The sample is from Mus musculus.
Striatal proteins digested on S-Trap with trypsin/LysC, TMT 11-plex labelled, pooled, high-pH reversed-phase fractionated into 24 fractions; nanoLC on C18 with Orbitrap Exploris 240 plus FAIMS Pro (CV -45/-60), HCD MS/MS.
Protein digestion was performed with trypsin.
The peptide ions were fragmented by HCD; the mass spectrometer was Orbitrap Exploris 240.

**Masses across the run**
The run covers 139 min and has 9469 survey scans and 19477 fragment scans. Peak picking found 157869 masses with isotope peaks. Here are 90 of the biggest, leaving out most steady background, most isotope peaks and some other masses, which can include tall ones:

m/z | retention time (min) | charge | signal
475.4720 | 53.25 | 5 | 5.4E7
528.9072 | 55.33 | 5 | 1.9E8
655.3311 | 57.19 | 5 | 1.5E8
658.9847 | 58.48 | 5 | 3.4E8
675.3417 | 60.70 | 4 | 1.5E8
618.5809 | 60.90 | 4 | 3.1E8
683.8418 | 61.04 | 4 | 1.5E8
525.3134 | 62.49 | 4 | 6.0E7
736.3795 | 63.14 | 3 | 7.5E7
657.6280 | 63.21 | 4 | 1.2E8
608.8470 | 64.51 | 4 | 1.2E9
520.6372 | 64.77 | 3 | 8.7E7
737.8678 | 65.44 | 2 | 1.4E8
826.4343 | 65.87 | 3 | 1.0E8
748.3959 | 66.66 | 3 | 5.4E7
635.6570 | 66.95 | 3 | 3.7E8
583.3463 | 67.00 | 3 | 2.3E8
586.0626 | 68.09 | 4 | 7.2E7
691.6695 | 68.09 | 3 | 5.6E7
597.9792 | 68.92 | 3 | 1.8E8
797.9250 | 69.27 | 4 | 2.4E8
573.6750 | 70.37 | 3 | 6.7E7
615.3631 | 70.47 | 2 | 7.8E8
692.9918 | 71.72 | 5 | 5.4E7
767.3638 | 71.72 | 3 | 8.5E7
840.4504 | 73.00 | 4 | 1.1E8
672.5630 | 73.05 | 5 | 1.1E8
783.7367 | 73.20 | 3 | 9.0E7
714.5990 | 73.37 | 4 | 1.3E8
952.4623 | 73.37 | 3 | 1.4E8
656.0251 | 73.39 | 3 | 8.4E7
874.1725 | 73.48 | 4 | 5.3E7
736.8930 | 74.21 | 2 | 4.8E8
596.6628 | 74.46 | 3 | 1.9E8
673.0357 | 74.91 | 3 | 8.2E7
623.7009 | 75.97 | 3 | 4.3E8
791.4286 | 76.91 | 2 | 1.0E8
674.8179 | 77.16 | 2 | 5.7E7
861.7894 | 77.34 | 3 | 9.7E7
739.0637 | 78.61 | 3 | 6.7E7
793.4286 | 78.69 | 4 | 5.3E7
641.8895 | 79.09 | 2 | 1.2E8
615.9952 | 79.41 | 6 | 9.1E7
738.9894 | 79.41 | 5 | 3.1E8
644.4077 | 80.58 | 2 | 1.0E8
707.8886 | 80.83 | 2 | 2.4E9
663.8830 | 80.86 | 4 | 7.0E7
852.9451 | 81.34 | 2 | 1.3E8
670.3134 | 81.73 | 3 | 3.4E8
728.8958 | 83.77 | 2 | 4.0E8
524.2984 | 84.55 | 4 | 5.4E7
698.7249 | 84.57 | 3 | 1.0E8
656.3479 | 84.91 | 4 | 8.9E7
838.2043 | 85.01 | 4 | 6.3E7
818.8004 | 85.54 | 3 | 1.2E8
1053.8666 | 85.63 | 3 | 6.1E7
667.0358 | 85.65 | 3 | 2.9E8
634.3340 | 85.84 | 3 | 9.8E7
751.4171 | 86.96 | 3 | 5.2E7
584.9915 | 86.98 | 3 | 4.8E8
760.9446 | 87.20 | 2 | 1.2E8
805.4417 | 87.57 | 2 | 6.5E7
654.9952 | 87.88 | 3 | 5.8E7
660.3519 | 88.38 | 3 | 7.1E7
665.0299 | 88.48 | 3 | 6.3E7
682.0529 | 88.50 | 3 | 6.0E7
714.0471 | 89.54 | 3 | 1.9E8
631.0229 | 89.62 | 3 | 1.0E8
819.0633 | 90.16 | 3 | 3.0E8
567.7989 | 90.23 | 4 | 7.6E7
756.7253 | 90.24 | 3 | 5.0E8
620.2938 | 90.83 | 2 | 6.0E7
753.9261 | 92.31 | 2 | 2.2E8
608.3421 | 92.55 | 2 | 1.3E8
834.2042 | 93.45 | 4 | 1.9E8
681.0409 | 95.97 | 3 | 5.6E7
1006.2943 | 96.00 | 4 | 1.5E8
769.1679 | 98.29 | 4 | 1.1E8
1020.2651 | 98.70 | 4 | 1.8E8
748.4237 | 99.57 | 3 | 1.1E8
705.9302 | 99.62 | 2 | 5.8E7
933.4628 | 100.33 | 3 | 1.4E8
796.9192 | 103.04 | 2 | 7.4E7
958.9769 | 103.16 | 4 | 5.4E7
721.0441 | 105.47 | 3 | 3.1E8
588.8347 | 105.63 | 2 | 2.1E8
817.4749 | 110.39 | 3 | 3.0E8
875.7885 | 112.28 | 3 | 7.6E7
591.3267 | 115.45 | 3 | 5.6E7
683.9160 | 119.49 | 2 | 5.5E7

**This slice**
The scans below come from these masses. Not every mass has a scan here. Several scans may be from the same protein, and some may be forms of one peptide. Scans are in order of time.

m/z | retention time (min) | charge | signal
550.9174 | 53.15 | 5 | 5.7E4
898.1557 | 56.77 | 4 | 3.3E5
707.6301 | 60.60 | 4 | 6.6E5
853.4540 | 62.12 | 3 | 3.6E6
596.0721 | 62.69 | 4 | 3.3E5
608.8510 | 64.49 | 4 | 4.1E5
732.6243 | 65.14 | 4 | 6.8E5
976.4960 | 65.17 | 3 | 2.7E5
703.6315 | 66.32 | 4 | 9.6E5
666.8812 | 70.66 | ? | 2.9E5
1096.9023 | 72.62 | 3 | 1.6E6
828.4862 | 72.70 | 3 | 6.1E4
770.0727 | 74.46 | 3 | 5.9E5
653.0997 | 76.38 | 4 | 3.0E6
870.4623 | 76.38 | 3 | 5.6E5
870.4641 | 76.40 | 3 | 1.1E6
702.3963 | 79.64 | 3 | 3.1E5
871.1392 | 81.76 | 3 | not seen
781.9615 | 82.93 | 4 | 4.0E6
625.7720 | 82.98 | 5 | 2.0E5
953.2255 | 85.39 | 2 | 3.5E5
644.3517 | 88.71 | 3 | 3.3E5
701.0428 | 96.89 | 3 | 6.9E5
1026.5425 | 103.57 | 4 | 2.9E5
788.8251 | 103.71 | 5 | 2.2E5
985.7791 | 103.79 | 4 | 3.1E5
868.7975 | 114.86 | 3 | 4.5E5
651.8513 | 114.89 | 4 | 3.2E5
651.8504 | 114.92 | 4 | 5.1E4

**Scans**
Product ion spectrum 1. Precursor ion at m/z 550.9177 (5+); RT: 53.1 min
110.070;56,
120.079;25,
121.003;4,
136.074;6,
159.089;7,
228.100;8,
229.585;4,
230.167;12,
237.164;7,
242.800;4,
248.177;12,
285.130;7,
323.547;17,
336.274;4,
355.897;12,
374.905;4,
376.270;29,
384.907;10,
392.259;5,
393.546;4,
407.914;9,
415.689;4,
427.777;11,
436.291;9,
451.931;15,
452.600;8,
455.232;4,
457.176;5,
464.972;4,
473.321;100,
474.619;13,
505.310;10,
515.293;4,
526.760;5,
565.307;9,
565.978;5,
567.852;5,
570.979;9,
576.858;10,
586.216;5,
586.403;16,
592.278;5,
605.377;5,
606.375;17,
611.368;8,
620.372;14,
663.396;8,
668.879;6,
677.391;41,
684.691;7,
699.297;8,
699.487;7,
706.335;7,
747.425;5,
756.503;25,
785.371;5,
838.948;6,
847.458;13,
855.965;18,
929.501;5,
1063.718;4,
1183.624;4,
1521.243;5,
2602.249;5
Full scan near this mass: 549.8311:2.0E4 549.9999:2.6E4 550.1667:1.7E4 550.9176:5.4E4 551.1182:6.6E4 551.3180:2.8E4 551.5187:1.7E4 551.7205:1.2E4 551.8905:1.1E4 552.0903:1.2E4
Peaks accounted for: 110.070 is immonium H; 120.079 is immonium F; 230.167 is intact tag; 237.164 is y2^2; 285.130 is internal FH; 323.547 is b5^3; 355.897 is b6^3; 376.270 is y1; 384.907 is b7^3; 392.259 is b3-NH3^2; 427.777 is b4-NH3^2; 436.291 is b4^2; 451.931 is b9^3; 455.232 is internal FHGL; 457.176 is internal DFHG; 473.321 is y2; 567.852 is b7-H2O^2; 570.979 is b12^3; 576.858 is b7^2; 586.403 is y3; 611.368 is b8-H2O^2; 620.372 is b8^2; 668.879 is b9-NH3^2; 677.391 is b9^2; 684.691 is b15^3; 699.487 is y4; 756.503 is y5; 847.458 is b12-NH3^2; 855.965 is b12^2; 929.501 is b13^2
First choice: [TMT6plex]-K[TMT6plex]RGAPPSSNIEDFHGLLPK[TMT6plex], high
Source protein: Matrin-3 (Matr3, Q8K310)

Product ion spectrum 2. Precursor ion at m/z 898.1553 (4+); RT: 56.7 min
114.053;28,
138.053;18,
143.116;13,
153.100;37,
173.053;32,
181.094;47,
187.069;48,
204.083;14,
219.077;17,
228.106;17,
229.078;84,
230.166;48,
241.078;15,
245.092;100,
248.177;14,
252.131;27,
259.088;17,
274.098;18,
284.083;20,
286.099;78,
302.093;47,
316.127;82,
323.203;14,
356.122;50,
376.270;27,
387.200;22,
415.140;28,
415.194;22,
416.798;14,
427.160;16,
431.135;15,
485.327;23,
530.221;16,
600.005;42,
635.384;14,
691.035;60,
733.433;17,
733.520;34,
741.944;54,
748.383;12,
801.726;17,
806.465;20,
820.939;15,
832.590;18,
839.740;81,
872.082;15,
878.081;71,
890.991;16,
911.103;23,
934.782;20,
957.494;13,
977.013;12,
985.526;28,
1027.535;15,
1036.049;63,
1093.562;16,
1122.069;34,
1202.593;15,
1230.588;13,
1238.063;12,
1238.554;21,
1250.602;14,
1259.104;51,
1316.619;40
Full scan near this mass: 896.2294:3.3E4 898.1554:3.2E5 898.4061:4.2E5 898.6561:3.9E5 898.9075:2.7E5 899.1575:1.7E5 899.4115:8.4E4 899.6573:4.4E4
Peaks accounted for: 114.053 is b1; 173.053 is internal DG; 187.069 is internal GE; 219.077 is internal M[Oxidation]A; 229.078 is b2; 230.166 is intact tag; 241.078 is internal EE-H2O; 245.092 is internal PM[Oxidation]; 259.088 is internal EE; 274.098 is internal GDT; 284.083 is internal DGE-H2O; 286.099 is b3; 302.093 is internal DGE; 316.127 is internal PM[Oxidation]A; 376.270 is y1; 415.140 is b4; 415.194 is internal PM[Oxidation]AV; 416.798 is y3^2; 431.135 is internal DGEE; 485.327 is y4^2; 530.221 is internal PM[Oxidation]AVD; 600.005 is y10^3; 635.384 is y6^2; 691.035 is y13^3; 733.433 is y8-NH3^2; 733.520 is y2; 741.944 is y8^2; 748.383 is y15^3; 801.726 is y16^3; 806.465 is y9^2; 832.590 is y3; 839.740 is y18^3; 878.081 is y19^3; 890.991 is y10-NH3^2; 911.103 is y20^3; 934.782 is y21^3; 977.013 is y12-NH3^2; 985.526 is y12^2; 1027.535 is y13-NH3^2; 1036.049 is y13^2; 1093.562 is y14^2; 1122.069 is y15^2; 1230.588 is y17^2; 1250.602 is y18-NH3^2; 1259.104 is y18^2; 1316.619 is y19^2
First choice: [Acetyl]-ADGEEPM[Oxidation]AVDGGC[Carbamidomethyl]GDTGDWEGRWNHVK[TMT6plex]K[TMT6plex], high
Source protein: NEDD8-activating enzyme E1 catalytic subunit (Uba3, Q3TL72)

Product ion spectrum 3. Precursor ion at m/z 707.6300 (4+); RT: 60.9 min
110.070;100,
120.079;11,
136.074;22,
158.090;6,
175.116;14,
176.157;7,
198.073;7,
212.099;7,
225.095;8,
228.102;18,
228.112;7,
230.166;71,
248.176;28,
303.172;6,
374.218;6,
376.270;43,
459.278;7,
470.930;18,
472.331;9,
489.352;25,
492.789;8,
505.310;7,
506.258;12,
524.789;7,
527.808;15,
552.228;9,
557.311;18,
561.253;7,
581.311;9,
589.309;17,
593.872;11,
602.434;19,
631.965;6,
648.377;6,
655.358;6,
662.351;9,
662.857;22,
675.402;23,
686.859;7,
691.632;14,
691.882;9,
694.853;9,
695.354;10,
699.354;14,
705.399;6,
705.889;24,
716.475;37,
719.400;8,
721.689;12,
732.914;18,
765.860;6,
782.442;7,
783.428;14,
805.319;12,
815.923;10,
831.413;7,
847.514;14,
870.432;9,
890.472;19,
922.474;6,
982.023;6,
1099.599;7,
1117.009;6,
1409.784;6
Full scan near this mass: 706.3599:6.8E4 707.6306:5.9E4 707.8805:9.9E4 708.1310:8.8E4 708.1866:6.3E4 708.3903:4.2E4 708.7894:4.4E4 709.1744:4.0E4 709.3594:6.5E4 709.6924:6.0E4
Peaks accounted for: 110.070 is immonium H; 230.166 is intact tag; 376.270 is y1; 489.352 is y2; 492.789 is y6^2; 524.789 is b5^2; 589.309 is b6^2; 602.434 is y3; 691.632 is p-CH4SO^4; 691.882 is p-CH4SO^4 iso1; 694.853 is b8^2; 695.354 is b8^2 iso1; 716.475 is y4; 847.514 is y5; 890.472 is y13^2; 922.474 is b12^2; 1099.599 is y7
First choice: [TMT6plex]-M[Oxidation]DAK[TMT6plex]QEPNLQVDHMNLLK[TMT6plex], high
Source protein: Nucleobindin-1 (Nucb1, Q02819)

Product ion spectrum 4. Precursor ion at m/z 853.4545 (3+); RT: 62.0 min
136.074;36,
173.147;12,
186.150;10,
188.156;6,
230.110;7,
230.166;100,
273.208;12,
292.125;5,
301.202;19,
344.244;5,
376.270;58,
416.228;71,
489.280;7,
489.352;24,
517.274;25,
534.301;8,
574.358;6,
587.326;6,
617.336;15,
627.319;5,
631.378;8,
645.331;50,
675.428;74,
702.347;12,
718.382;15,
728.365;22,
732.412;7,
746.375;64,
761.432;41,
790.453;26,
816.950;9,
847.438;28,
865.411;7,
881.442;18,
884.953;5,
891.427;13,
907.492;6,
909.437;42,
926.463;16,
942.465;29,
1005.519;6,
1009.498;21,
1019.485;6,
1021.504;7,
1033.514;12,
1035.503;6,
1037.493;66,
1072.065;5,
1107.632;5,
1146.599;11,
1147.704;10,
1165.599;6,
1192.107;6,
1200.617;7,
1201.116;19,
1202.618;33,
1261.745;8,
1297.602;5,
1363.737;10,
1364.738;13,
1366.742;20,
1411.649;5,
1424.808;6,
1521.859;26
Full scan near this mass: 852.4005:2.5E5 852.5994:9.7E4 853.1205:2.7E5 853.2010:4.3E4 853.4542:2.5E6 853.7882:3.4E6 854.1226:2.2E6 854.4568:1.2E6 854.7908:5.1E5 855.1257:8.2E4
Peaks accounted for: 136.074 is immonium Y; 230.110 is internal TQ; 230.166 is intact tag; 273.208 is a1; 292.125 is internal YQ; 301.202 is b1; 376.270 is y1; 416.228 is b2; 489.280 is a3; 489.352 is y2; 517.274 is b3; 574.358 is y5^2; 587.326 is internal NK[TMT6plex]D; 617.336 is a4; 627.319 is b4-H2O; 631.378 is y6^2; 645.331 is b4; 675.428 is y3; 718.382 is a5; 728.365 is b5-H2O; 732.412 is internal PYNK[TMT6plex]; 746.375 is b5; 761.432 is y8^2; 790.453 is y4; 816.950 is y9-NH3^2; 847.438 is internal PYNK[TMT6plex]D; 881.442 is a6; 884.953 is b11^2; 891.427 is b6-H2O; 909.437 is b6; 942.465 is b12^2; 1009.498 is a7; 1019.485 is b7-H2O; 1033.514 is internal PYNK[TMT6plex]DW; 1035.503 is b13^2; 1037.493 is b7; 1072.065 is y13^2; 1147.704 is y5; 1261.745 is y6; 1297.602 is b9; 1411.649 is b10; 1424.808 is y7; 1521.859 is y8
First choice: [TMT6plex]-ADTQTYQPYNK[TMT6plex]DWIK[TMT6plex], high
Source protein: Enhancer of rudimentary homolog (Erh, P84089)

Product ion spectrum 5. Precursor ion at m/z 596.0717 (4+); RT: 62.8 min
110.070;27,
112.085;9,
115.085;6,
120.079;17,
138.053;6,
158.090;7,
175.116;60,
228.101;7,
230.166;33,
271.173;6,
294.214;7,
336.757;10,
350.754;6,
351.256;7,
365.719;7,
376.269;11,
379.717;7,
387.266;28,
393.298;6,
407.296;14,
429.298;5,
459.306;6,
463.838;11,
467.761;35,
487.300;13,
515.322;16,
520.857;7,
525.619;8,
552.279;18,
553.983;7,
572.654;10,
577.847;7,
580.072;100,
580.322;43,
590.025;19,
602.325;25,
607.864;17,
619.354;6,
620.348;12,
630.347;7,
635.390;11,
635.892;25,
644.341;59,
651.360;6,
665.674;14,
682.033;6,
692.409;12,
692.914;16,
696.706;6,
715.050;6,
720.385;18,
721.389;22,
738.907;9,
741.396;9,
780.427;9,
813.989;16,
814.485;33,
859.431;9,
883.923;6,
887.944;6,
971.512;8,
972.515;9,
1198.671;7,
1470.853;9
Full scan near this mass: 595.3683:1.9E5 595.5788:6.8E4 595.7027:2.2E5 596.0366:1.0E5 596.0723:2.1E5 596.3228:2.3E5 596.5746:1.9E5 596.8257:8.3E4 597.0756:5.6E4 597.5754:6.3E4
Peaks accounted for: 112.085 is immonium R-NH3; 120.079 is immonium F; 158.090 is y1-NH3; 175.116 is y1; 230.166 is intact tag; 379.717 is b5^2; 387.266 is y3; 459.306 is a3; 487.300 is b3; 580.072 is p-CH4SO^4; 580.322 is p-CH4SO^4 iso1; 602.325 is b4; 607.864 is y8^2; 620.348 is internal FDK[TMT6plex]; 630.347 is y5; 665.674 is b13^3; 738.907 is y10^2; 741.396 is b5-NH3
First choice: [TMT6plex]-GSIDRM[Oxidation]FDK[TMT6plex]NLQDLVR, fairly high
Source protein: AP-3 complex subunit delta-1 (Ap3d1, O54774)

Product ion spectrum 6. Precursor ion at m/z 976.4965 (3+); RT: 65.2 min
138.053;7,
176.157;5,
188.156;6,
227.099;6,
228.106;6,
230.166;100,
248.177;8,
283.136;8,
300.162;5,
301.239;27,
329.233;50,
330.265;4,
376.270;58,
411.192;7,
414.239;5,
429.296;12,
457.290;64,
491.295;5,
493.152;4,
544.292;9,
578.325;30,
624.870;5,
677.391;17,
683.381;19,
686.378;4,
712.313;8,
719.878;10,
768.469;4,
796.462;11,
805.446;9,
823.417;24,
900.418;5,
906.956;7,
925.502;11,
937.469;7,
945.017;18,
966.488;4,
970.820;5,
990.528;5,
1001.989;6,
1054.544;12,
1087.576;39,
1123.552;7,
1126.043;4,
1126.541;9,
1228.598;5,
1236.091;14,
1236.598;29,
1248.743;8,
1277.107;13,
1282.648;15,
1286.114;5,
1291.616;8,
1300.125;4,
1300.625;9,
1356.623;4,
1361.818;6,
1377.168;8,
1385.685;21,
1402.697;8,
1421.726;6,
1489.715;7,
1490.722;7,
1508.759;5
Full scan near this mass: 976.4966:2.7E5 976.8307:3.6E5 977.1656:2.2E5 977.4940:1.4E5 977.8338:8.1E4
Peaks accounted for: 227.099 is internal PE; 230.166 is intact tag; 283.136 is internal PGQ; 301.239 is a1; 329.233 is b1; 376.270 is y1; 411.192 is internal PGQQ; 429.296 is a2; 457.290 is b2; 491.295 is y2; 544.292 is y8^2; 578.325 is y3; 677.391 is y4; 683.381 is b4; 719.878 is b10^2; 768.469 is a5; 796.462 is b5; 805.446 is y5; 823.417 is y13^2; 925.502 is b6; 937.469 is y15^2; 970.820 is p-NH3^3; 990.528 is y7; 1001.989 is y16^2; 1054.544 is b7; 1087.576 is y8; 1126.043 is b18^2; 1126.541 is b18^2 iso1; 1236.091 is y20^2; 1236.598 is y20^2 iso1; 1282.648 is b9; 1291.616 is y21-NH3^2; 1300.125 is y21^2; 1300.625 is y21^2 iso1; 1402.697 is y11; 1421.726 is b10-NH3; 1489.715 is y12; 1490.722 is y12 iso1; 1508.759 is b11-NH3
First choice: [TMT6plex]-VQPEIEELDRSPSMPGQQVSDK[TMT6plex], high
Source protein: Synaptotagmin-5 (Syt5, Q9R0N5)

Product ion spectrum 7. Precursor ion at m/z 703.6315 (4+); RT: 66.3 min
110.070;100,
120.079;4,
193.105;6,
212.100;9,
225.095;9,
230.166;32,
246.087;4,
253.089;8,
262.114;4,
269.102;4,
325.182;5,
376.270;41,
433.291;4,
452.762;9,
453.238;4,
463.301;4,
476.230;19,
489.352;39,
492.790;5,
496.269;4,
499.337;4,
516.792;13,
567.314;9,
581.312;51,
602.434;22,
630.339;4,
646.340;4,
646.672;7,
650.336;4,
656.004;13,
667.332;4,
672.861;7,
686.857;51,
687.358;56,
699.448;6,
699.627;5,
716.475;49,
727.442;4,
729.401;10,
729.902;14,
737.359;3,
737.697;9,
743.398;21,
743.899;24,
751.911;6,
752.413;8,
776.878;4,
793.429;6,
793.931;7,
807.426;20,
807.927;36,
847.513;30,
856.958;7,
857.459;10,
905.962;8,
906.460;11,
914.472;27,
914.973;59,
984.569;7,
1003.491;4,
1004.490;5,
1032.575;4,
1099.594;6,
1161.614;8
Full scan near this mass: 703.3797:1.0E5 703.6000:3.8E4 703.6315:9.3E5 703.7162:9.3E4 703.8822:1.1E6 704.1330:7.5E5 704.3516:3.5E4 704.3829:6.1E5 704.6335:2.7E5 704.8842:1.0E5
Compared with scan 3, the neutral mass is about 15.99 Da lighter. The peaks in common include scan 3's y1, y2, y3, y4, y5, y6^2 and y7. Shifted by that mass, divided by the ion's charge: that scan's b5^2 to 516.792, b6^2 to 581.312, b8^2 to 686.857, b12^2 to 914.472.
Peaks accounted for: 110.070 is immonium H; 212.100 is internal PN; 225.095 is internal DH-CO; 230.166 is intact tag; 246.087 is internal MN; 253.089 is internal DH; 269.102 is internal HM; 325.182 is internal PNL; 376.270 is y1; 452.762 is b4^2; 453.238 is internal PNLQ; 476.230 is b2; 489.352 is y2; 492.790 is y6^2; 516.792 is b5^2; 581.312 is b6^2; 602.434 is y3; 667.332 is internal PNLQVD; 686.857 is b8^2; 687.358 is b8^2 iso1; 699.448 is y4-NH3; 716.475 is y4; 737.359 is b15^3; 737.697 is b15^3 iso1; 743.398 is b9^2; 743.899 is b9^2 iso1; 807.426 is b10^2; 807.927 is b10^2 iso1; 847.513 is y5; 856.958 is b11^2; 857.459 is b11^2 iso1; 905.962 is b12-NH3^2; 906.460 is b12-NH3^2 iso1; 914.472 is b12^2; 914.973 is b12^2 iso1; 984.569 is y6; 1032.575 is b5; 1099.594 is y7; 1161.614 is b6
First choice: [TMT6plex]-MDAK[TMT6plex]QEPNLQVDHMNLLK[TMT6plex], high
Source protein: Nucleobindin-1 (Nucb1, Q02819)

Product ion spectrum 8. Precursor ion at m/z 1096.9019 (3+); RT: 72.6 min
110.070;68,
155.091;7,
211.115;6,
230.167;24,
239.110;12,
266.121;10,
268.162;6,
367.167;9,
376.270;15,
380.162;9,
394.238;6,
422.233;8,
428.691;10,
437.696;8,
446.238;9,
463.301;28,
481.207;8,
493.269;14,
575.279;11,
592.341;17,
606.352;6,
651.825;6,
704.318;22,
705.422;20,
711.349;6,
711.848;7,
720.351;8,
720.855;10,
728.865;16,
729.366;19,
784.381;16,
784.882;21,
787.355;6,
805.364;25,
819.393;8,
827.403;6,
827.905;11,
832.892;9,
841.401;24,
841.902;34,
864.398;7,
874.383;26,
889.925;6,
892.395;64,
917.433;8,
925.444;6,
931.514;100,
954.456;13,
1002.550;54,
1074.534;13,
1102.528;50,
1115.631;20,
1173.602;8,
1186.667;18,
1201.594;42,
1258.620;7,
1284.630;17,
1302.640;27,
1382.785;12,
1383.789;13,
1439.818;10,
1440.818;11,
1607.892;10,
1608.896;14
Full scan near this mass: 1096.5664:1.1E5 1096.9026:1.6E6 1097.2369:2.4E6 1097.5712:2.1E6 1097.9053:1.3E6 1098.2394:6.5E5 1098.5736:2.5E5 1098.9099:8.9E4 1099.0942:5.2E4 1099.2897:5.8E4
Peaks accounted for: 110.070 is immonium H; 211.115 is internal TH-CO; 230.167 is intact tag; 239.110 is internal TH; 266.121 is internal HQ; 268.162 is internal PVA; 367.167 is internal THQ; 376.270 is y1; 380.162 is internal HQN; 422.233 is internal PAGPV; 446.238 is b2; 463.301 is y2; 481.207 is internal THQN; 493.269 is y7-NH3^2; 575.279 is b3; 592.341 is y3; 704.318 is b4; 705.422 is y4; 711.349 is b11-H2O^2; 711.848 is b11-H2O^2 iso1; 720.351 is b11^2; 720.855 is b11^2 iso1; 784.381 is b12^2; 784.882 is b12^2 iso1; 787.355 is b5-H2O; 805.364 is b5; 832.892 is b13-NH3^2; 841.401 is b13^2; 841.902 is b13^2 iso1; 864.398 is a6; 874.383 is b6-H2O; 889.925 is b14^2; 892.395 is b6; 925.444 is b15^2; 931.514 is y6; 1002.550 is y7; 1074.534 is a8; 1102.528 is b8; 1115.631 is y8; 1173.602 is a9; 1186.667 is y9; 1201.594 is b9; 1284.630 is b10-H2O; 1302.640 is b10; 1382.785 is y11; 1383.789 is y11 iso1; 1439.818 is y12; 1440.818 is y12 iso1; 1607.892 is y14; 1608.896 is y14 iso1
First choice: [TMT6plex]-SEEETSPLVTHQNPAGPVAIAPELESK[TMT6plex], high
Source protein: Neutral amino acid transporter A (Slc1a4, O35874)

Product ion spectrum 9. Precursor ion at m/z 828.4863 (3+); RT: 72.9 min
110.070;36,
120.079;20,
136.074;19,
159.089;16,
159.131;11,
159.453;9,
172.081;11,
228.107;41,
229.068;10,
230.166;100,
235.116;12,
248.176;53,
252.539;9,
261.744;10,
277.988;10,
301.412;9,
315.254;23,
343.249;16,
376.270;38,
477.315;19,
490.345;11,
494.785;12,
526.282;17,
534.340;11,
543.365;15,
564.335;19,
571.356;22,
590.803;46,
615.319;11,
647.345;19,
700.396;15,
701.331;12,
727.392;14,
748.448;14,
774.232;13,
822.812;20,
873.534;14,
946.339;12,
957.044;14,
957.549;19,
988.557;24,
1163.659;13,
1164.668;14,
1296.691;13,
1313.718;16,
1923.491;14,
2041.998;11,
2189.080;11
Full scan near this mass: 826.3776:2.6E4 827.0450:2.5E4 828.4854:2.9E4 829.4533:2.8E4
Peaks accounted for: 230.166 is intact tag; 315.254 is a1; 343.249 is b1; 376.270 is y1; 494.785 is y6^2; 543.365 is a3; 571.356 is b3; 700.396 is b4; 748.448 is b9^2; 822.812 is p-NH3^3; 873.534 is y5; 957.044 is y12^2; 957.549 is y12^2 iso1; 988.557 is y6; 1296.691 is y9-NH3; 1313.718 is y9
First choice: [TMT6plex]-ILDEIK[TMT6plex]PLDDLNNRK[TMT6plex], high
Source protein: Sodium channel protein type 1 subunit alpha (Scn1a, A2APX8)

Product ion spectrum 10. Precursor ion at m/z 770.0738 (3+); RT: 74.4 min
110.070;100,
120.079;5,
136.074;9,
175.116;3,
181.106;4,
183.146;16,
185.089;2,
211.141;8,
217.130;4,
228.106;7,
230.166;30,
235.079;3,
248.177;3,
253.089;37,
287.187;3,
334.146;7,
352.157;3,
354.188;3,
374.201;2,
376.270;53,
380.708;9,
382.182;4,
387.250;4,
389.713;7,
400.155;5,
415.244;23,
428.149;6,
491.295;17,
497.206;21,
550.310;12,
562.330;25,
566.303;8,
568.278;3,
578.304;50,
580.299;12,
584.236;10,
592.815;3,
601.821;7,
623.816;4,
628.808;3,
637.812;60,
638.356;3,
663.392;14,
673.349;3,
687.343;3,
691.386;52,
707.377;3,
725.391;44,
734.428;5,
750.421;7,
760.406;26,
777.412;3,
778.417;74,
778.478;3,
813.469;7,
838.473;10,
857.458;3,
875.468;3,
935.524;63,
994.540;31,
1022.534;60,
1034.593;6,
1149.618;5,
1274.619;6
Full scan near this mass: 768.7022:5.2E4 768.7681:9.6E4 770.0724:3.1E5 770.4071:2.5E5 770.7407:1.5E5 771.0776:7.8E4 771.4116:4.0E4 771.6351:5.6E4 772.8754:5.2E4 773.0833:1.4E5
Peaks accounted for: 110.070 is immonium H; 120.079 is immonium F; 136.074 is immonium Y; 183.146 is internal PI-CO; 185.089 is internal SP; 211.141 is internal PI; 230.166 is intact tag; 253.089 is internal HD; 287.187 is b1; 352.157 is internal HDV; 374.201 is internal PIY; 376.270 is y1; 382.182 is internal PFH; 387.250 is a2; 400.155 is internal FHD; 415.244 is b2; 491.295 is y2; 497.206 is internal PFHD; 550.310 is a3; 562.330 is y3; 566.303 is y8-H2O^2; 578.304 is b3; 580.299 is b8^2; 628.808 is b9-H2O^2; 637.812 is b9^2; 663.392 is a4; 687.343 is b10^2; 691.386 is b4; 707.377 is y4-H2O; 725.391 is y4; 750.421 is a5; 760.406 is b5-H2O; 778.417 is b5; 838.473 is y5; 857.458 is b6-H2O; 875.468 is b6; 935.524 is y6; 994.540 is a7; 1022.534 is b7; 1034.593 is y7; 1149.618 is y8; 1274.619 is b9
First choice: [TMT6plex]-GQYISPFHDVPIYADK[TMT6plex], high
Source protein: Inorganic pyrophosphatase (Ppa1, Q9D819)

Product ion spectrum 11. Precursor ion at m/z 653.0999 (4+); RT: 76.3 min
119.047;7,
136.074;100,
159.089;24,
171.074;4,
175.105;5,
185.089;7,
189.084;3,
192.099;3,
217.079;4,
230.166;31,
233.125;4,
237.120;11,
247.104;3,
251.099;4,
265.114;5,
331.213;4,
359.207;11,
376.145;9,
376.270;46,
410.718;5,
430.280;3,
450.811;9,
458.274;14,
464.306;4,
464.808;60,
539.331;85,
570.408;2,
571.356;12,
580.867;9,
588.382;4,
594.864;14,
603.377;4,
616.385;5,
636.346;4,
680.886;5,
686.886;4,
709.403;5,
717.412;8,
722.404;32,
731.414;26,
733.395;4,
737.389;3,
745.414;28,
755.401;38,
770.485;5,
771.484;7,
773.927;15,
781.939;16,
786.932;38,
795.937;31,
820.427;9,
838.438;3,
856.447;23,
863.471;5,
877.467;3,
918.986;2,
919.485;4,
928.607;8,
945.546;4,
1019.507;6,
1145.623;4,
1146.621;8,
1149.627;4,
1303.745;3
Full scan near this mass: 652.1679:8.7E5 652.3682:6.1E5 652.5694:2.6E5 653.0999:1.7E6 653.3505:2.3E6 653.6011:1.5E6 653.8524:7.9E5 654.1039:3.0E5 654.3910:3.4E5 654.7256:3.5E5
Peaks accounted for: 136.074 is immonium Y; 159.089 is immonium W; 189.084 is internal TD-CO; 217.079 is internal TD; 230.166 is intact tag; 237.120 is internal TY-CO; 247.104 is internal TY-H2O; 265.114 is internal TY; 331.213 is a1; 359.207 is b1; 376.145 is internal PYD; 376.270 is y1; 430.280 is a2; 458.274 is b2; 464.808 is b4^2; 539.331 is y2; 570.408 is internal VIK[TMT6plex]; 571.356 is b3; 594.864 is b6^2; 636.346 is y3-H2O; 733.395 is internal K[TMT6plex]PYD; 737.389 is y4-H2O; 745.414 is b8^2; 755.401 is y4; 786.932 is b9-H2O^2; 795.937 is b9^2; 838.438 is y5-H2O; 856.447 is y5; 877.467 is b10^2; 918.986 is b11-H2O^2; 919.485 is b11-NH3^2; 928.607 is b4; 1019.507 is y6; 1303.745 is b7
First choice: [TMT6plex]-EVIK[TMT6plex]PYDWTYTTDYK[TMT6plex], high
Source protein: TIP41-like protein (Tiprl, Q8BH58)

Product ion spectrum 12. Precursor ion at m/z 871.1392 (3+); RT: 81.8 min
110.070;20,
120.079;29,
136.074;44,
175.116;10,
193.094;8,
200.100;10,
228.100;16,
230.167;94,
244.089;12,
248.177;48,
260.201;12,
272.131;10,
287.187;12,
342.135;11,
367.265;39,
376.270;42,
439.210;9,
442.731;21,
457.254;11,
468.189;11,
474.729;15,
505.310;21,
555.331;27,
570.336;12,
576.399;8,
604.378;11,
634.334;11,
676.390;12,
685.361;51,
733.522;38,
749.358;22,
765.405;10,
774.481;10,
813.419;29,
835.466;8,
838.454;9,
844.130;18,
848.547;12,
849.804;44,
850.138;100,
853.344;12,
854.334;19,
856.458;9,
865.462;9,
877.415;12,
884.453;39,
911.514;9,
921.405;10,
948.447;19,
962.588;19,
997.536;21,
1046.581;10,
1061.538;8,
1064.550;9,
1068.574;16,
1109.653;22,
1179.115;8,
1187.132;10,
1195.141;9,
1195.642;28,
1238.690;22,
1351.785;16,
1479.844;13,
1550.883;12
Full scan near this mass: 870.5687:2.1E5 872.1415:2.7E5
Peaks accounted for: 120.079 is immonium F; 230.167 is intact tag; 287.187 is b1; 367.265 is y2^2; 376.270 is y1; 457.254 is b3-CH4SO; 555.331 is y5^2; 570.336 is b4-CH4SO; 634.334 is b4; 676.390 is y7^2; 685.361 is b5-CH4SO; 733.522 is y2; 749.358 is b5; 813.419 is b6-CH4SO; 848.547 is y3; 849.804 is p-CH4SO^3; 850.138 is p-CH4SO^3 iso1; 865.462 is p-NH3^3; 877.415 is b6; 884.453 is b7-CH4SO; 948.447 is b7; 962.588 is y4; 997.536 is b8-CH4SO; 1061.538 is b8; 1068.574 is b9-CH4SO; 1109.653 is y5; 1238.690 is y6; 1351.785 is y7; 1479.844 is y8; 1550.883 is y9
First choice: [TMT6plex]-GM[Oxidation]SIDQALAQLEFNDK[TMT6plex]K[TMT6plex], high
Source protein: Large ribosomal subunit protein uL22m (Mrpl22, Q8BU88)

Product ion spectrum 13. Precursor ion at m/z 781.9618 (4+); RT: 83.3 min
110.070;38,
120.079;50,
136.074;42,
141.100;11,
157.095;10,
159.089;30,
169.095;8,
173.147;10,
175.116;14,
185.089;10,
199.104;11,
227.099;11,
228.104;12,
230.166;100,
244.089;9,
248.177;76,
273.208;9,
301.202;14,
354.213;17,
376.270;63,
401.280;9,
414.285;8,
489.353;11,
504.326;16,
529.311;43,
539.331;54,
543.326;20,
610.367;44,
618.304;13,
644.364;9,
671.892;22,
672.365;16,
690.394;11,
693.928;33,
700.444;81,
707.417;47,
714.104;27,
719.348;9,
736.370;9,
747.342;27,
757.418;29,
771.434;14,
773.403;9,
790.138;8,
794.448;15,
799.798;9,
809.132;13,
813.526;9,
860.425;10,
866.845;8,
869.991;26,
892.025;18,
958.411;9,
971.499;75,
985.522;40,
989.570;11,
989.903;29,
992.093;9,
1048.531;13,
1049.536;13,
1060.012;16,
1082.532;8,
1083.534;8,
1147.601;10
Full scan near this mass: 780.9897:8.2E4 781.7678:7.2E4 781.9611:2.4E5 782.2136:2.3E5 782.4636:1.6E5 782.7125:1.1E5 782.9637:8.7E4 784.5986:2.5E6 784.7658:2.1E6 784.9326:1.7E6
Peaks accounted for: 230.166 is intact tag; 273.208 is a1; 301.202 is b1; 376.270 is y1; 414.285 is b2; 504.326 is y2; 529.311 is b3; 671.892 is b8^2; 693.928 is y8^2; 700.444 is y4; 714.104 is y13^3; 757.418 is b5; 771.434 is b15^3; 790.138 is y15^3; 809.132 is b16^3; 813.526 is y5; 869.991 is b12^2; 892.025 is y12^2; 985.522 is b7
First choice: [TMT6plex]-ALDIDLDK[TMT6plex]PLADSEK[TMT6plex]LPVQK[TMT6plex], high
Source protein: AP-3 complex subunit delta-1 (Ap3d1, O54774)

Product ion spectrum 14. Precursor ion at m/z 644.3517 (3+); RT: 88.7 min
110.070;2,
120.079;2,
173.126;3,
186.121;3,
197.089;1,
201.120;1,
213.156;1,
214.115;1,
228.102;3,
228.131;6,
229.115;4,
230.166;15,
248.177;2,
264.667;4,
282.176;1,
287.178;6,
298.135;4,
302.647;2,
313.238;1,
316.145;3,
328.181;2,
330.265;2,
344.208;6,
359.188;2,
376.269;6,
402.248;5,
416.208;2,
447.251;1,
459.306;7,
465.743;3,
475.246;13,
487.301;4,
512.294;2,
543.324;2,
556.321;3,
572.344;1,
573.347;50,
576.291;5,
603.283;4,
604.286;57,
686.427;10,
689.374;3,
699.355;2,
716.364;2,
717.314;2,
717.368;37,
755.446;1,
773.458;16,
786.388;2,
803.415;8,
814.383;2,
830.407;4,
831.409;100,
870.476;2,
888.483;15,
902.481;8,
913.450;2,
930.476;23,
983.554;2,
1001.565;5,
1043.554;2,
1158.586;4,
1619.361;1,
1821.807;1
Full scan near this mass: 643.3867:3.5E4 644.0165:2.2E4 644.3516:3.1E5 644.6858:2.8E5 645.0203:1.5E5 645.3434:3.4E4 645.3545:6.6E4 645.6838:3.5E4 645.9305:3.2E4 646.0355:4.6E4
Peaks accounted for: 173.126 is internal SL-CO; 186.121 is internal NV-CO; 201.120 is internal SL; 213.156 is internal VL; 214.115 is internal NV; 228.131 is internal LN; 229.115 is internal LD; 230.166 is intact tag; 287.178 is y3^2; 298.135 is internal LDS-H2O; 316.145 is internal LDS; 328.181 is internal VLD; 344.208 is b1; 376.269 is y1; 447.251 is a2; 459.306 is y2; 475.246 is b2; 556.321 is y3-NH3; 573.347 is y3; 576.291 is a3; 604.286 is b3; 686.427 is y4; 689.374 is a4; 699.355 is b4-H2O; 717.368 is b4; 755.446 is y5-H2O; 773.458 is y5; 803.415 is a5; 814.383 is b5-NH3; 831.409 is b5; 870.476 is y6-H2O; 888.483 is y6; 902.481 is a6; 913.450 is b6-NH3; 930.476 is b6; 983.554 is y7-H2O; 1001.565 is y7; 1043.554 is b7; 1158.586 is b8
First choice: [TMT6plex]-NMELNVLDSLNT[Dehydrated]K[TMT6plex], fairly high
Source protein: AP-3 complex subunit delta-1 (Ap3d1, O54774)

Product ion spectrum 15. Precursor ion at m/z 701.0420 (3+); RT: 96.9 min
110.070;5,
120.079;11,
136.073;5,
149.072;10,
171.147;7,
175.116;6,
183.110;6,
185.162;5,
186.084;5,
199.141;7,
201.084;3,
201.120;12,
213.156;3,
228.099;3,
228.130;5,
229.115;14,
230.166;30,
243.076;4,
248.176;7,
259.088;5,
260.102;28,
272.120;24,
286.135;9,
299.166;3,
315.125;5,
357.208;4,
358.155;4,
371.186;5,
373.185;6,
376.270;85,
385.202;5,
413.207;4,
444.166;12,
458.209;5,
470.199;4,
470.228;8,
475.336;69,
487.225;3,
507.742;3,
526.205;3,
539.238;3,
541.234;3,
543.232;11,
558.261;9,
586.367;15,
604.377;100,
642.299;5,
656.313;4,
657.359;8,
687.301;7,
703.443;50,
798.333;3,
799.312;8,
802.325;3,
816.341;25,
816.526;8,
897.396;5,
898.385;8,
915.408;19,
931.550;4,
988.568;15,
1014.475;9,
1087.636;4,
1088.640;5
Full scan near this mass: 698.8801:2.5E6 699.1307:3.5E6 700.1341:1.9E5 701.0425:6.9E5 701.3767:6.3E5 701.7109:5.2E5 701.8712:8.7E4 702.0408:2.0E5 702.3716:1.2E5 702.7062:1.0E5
Peaks accounted for: -
First choice: unknown

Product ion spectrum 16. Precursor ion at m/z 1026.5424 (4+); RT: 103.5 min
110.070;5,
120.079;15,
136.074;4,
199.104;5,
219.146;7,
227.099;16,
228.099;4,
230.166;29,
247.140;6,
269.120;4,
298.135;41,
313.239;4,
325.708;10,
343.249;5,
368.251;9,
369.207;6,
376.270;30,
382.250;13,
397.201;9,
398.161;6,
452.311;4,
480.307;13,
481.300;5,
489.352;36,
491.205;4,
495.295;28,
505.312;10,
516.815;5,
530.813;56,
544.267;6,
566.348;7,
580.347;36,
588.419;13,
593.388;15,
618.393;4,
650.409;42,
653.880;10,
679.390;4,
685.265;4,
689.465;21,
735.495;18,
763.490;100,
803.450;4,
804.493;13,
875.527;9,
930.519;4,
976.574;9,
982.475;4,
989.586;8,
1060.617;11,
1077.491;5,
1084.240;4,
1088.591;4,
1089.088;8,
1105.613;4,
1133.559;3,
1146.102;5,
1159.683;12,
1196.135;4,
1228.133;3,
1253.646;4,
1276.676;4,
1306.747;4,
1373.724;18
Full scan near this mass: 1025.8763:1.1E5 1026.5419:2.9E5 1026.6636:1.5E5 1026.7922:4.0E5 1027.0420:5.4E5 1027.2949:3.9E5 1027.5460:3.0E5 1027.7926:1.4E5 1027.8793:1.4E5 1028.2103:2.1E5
Peaks accounted for: 110.070 is immonium H; 120.079 is immonium F; 199.104 is internal PE-CO; 219.146 is internal VF-CO; 227.099 is internal PE; 230.166 is intact tag; 247.140 is internal VF; 269.120 is internal PGN; 298.135 is internal PEA; 325.708 is b4^2; 343.249 is b1; 376.270 is y1; 382.250 is b5^2; 397.201 is internal GIPE; 398.161 is internal PGNE; 452.311 is a2; 480.307 is b2; 489.352 is y2; 491.205 is internal FVED; 495.295 is b7^2; 530.813 is b8^2; 544.267 is internal PEAVF; 580.347 is b9^2; 588.419 is y3; 593.388 is b3; 650.409 is b4; 653.880 is b10^2; 689.465 is y4; 735.495 is a5; 763.490 is b5; 804.493 is y5; 875.527 is y6; 976.574 is y7; 989.586 is b7; 1060.617 is b8; 1088.591 is y8-NH3; 1105.613 is y8; 1159.683 is b9; 1276.676 is y10; 1306.747 is b10; 1373.724 is y11
First choice: [TMT6plex]-LHLGIPEAVFVEDVDSFM[Oxidation]K[TMT6plex]QPGNETADTVLK[TMT6plex], high
Source protein: Prefoldin subunit 3 (Vbp1, P61759)

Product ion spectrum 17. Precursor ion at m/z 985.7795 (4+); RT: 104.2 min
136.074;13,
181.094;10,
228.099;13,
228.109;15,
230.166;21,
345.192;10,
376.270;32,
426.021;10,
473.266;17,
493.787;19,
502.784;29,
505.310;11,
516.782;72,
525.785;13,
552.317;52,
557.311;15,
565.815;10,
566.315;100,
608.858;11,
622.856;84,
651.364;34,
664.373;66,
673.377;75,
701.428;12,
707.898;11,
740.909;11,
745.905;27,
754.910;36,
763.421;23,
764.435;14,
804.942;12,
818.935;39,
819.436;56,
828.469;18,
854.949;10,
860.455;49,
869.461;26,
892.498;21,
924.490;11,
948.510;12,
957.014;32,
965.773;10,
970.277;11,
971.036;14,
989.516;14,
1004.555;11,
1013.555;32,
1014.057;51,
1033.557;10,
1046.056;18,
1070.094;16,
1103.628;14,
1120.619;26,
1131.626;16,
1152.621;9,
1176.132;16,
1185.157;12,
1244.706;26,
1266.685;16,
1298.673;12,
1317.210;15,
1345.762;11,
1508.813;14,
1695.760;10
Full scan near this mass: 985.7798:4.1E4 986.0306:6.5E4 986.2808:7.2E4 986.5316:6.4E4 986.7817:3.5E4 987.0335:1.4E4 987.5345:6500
Peaks accounted for: 136.074 is immonium Y; 230.166 is intact tag; 345.192 is b1; 376.270 is y1; 473.266 is b4^2; 493.787 is y6-CH4SO^2; 505.310 is y2; 516.782 is b5^2; 525.785 is y6^2; 557.311 is b6-H2O^2; 566.315 is b6^2; 622.856 is b7^2; 664.373 is b8-H2O^2; 673.377 is b8^2; 701.428 is y4-CH4SO; 745.905 is b9-H2O^2; 754.910 is b9^2; 818.935 is b10^2; 819.436 is b10^2 iso1; 860.455 is b11-H2O^2; 869.461 is b11^2; 892.498 is y13-CH4SO^2; 924.490 is y13^2; 1103.628 is a6; 1120.619 is y17-CH4SO^2; 1131.626 is b6; 1152.621 is y17^2; 1244.706 is b7; 1345.762 is b8; 1508.813 is b9
First choice: [TMT6plex]-DK[TMT6plex]ENSVLTYQTILEQQILSIDREM[Oxidation]LEK[TMT6plex], fairly high
Source protein: Protein phosphatase 1L (Ppm1l, Q8BHN0)

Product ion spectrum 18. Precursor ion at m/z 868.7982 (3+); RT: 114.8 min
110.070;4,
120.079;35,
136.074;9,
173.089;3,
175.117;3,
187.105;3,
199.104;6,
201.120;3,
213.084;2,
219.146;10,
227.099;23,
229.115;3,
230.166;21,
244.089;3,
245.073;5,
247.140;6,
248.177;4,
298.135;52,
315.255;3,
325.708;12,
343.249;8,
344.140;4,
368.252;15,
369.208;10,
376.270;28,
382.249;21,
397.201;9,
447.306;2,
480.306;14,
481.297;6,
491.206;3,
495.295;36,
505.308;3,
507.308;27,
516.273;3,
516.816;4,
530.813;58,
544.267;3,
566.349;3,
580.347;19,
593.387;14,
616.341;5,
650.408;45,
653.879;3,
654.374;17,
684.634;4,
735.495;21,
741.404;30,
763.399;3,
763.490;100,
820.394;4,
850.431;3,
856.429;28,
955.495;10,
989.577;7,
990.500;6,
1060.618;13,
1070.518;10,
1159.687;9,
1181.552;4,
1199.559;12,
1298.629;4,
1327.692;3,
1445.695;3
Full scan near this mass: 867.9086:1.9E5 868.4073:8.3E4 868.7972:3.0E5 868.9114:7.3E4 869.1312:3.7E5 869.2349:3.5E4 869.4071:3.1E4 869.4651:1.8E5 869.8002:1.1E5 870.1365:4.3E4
Relative to scan 16, this peptide measures about 1498.77 Da lighter. Shared peaks include scan 16's b7, b7^2, b8, b8^2, b9, b9^2, b10^2 and y1.
Peaks accounted for: 110.070 is immonium H; 120.079 is immonium F; 199.104 is internal PE-CO; 201.120 is internal VE-CO; 219.146 is internal VF-CO; 227.099 is internal PE; 229.115 is internal VE; 230.166 is intact tag; 245.073 is internal ED; 247.140 is internal VF; 298.135 is internal PEA; 315.255 is a1; 325.708 is b4^2; 343.249 is b1; 344.140 is internal VED; 376.270 is y1; 382.249 is b5^2; 397.201 is internal GIPE; 480.306 is b2; 491.206 is internal FVED; 495.295 is b7^2; 507.308 is y2; 530.813 is b8^2; 544.267 is internal PEAVF; 580.347 is b9^2; 593.387 is b3; 650.408 is b4; 653.879 is b10^2; 654.374 is y3; 735.495 is a5; 741.404 is y4; 763.490 is b5; 856.429 is y5; 955.495 is y6; 989.577 is b7; 1060.618 is b8; 1070.518 is y7; 1159.687 is b9; 1181.552 is y8-H2O; 1199.559 is y8; 1298.629 is y9; 1445.695 is y10
First choice: [TMT6plex]-LHLGIPEAVFVEDVDSFMK[TMT6plex], high
Source protein: Prefoldin subunit 3 (Vbp1, P61759)

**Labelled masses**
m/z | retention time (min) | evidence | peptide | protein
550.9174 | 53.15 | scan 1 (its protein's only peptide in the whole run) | [TMT6plex]-K[TMT6plex]RGAPPSSNIEDFHGLLPK[TMT6plex] | Matr3 (rests on one peptide)
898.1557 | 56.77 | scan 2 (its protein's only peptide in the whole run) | [Acetyl]-ADGEEPM[Oxidation]AVDGGC[Carbamidomethyl]GDTGDWEGRWNHVK[TMT6plex]K[TMT6plex] | Uba3 (rests on one peptide)
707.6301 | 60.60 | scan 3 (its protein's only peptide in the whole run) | [TMT6plex]-M[Oxidation]DAK[TMT6plex]QEPNLQVDHMNLLK[TMT6plex] | Nucb1 (rests on one peptide)
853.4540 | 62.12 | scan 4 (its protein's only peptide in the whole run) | [TMT6plex]-ADTQTYQPYNK[TMT6plex]DWIK[TMT6plex] | Erh (rests on one peptide)
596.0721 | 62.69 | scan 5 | [TMT6plex]-GSIDRM[Oxidation]FDK[TMT6plex]NLQDLVR | Ap3d1
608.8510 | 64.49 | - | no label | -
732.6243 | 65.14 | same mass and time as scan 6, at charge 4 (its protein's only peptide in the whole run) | [TMT6plex]-VQPEIEELDRSPSMPGQQVSDK[TMT6plex] | Syt5 (rests on one peptide)
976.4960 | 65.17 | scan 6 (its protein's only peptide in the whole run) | [TMT6plex]-VQPEIEELDRSPSMPGQQVSDK[TMT6plex] | Syt5 (rests on one peptide)
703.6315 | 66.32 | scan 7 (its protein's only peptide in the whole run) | [TMT6plex]-MDAK[TMT6plex]QEPNLQVDHMNLLK[TMT6plex] | Nucb1 (rests on one peptide)
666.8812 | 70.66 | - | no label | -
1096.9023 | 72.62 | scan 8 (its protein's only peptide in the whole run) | [TMT6plex]-SEEETSPLVTHQNPAGPVAIAPELESK[TMT6plex] | Slc1a4 (rests on one peptide)
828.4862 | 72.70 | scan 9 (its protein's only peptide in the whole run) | [TMT6plex]-ILDEIK[TMT6plex]PLDDLNNRK[TMT6plex] | Scn1a (rests on one peptide)
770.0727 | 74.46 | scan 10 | [TMT6plex]-GQYISPFHDVPIYADK[TMT6plex] | Ppa1
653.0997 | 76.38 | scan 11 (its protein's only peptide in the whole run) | [TMT6plex]-EVIK[TMT6plex]PYDWTYTTDYK[TMT6plex] | Tiprl (rests on one peptide)
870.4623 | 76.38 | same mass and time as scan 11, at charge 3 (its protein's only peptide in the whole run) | [TMT6plex]-EVIK[TMT6plex]PYDWTYTTDYK[TMT6plex] | Tiprl (rests on one peptide)
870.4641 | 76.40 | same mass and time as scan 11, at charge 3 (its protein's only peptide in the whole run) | [TMT6plex]-EVIK[TMT6plex]PYDWTYTTDYK[TMT6plex] | Tiprl (rests on one peptide)
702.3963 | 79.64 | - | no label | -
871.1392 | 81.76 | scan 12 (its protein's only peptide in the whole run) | [TMT6plex]-GM[Oxidation]SIDQALAQLEFNDK[TMT6plex]K[TMT6plex] | Mrpl22 (rests on one peptide)
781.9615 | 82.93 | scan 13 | [TMT6plex]-ALDIDLDK[TMT6plex]PLADSEK[TMT6plex]LPVQK[TMT6plex] | Ap3d1
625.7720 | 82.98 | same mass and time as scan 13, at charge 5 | [TMT6plex]-ALDIDLDK[TMT6plex]PLADSEK[TMT6plex]LPVQK[TMT6plex] | Ap3d1
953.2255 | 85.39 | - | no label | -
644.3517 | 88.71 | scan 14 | [TMT6plex]-NMELNVLDSLNT[Dehydrated]K[TMT6plex] | Ap3d1
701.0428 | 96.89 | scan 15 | no label | -
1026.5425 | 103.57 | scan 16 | [TMT6plex]-LHLGIPEAVFVEDVDSFM[Oxidation]K[TMT6plex]QPGNETADTVLK[TMT6plex] | Vbp1
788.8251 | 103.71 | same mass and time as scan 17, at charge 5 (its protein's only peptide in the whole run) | [TMT6plex]-DK[TMT6plex]ENSVLTYQTILEQQILSIDREM[Oxidation]LEK[TMT6plex] | Ppm1l (rests on one peptide)
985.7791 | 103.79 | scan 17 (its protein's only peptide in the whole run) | [TMT6plex]-DK[TMT6plex]ENSVLTYQTILEQQILSIDREM[Oxidation]LEK[TMT6plex] | Ppm1l (rests on one peptide)
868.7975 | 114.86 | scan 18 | [TMT6plex]-LHLGIPEAVFVEDVDSFMK[TMT6plex] | Vbp1
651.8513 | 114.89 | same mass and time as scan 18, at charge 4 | [TMT6plex]-LHLGIPEAVFVEDVDSFMK[TMT6plex] | Vbp1
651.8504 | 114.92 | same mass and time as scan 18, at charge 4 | [TMT6plex]-LHLGIPEAVFVEDVDSFMK[TMT6plex] | Vbp1

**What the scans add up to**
- Scans 5, 13 and 14: 3 peptides of AP-3 complex subunit delta-1 (Ap3d1, O54774). These scans cover residues 8-23, 797-816 and 1009-1021 of its 1199 residues.
- Scans 16 and 18: 2 peptides of Prefoldin subunit 3 (Vbp1, P61759). These scans cover residues 20-50 of its 196 residues.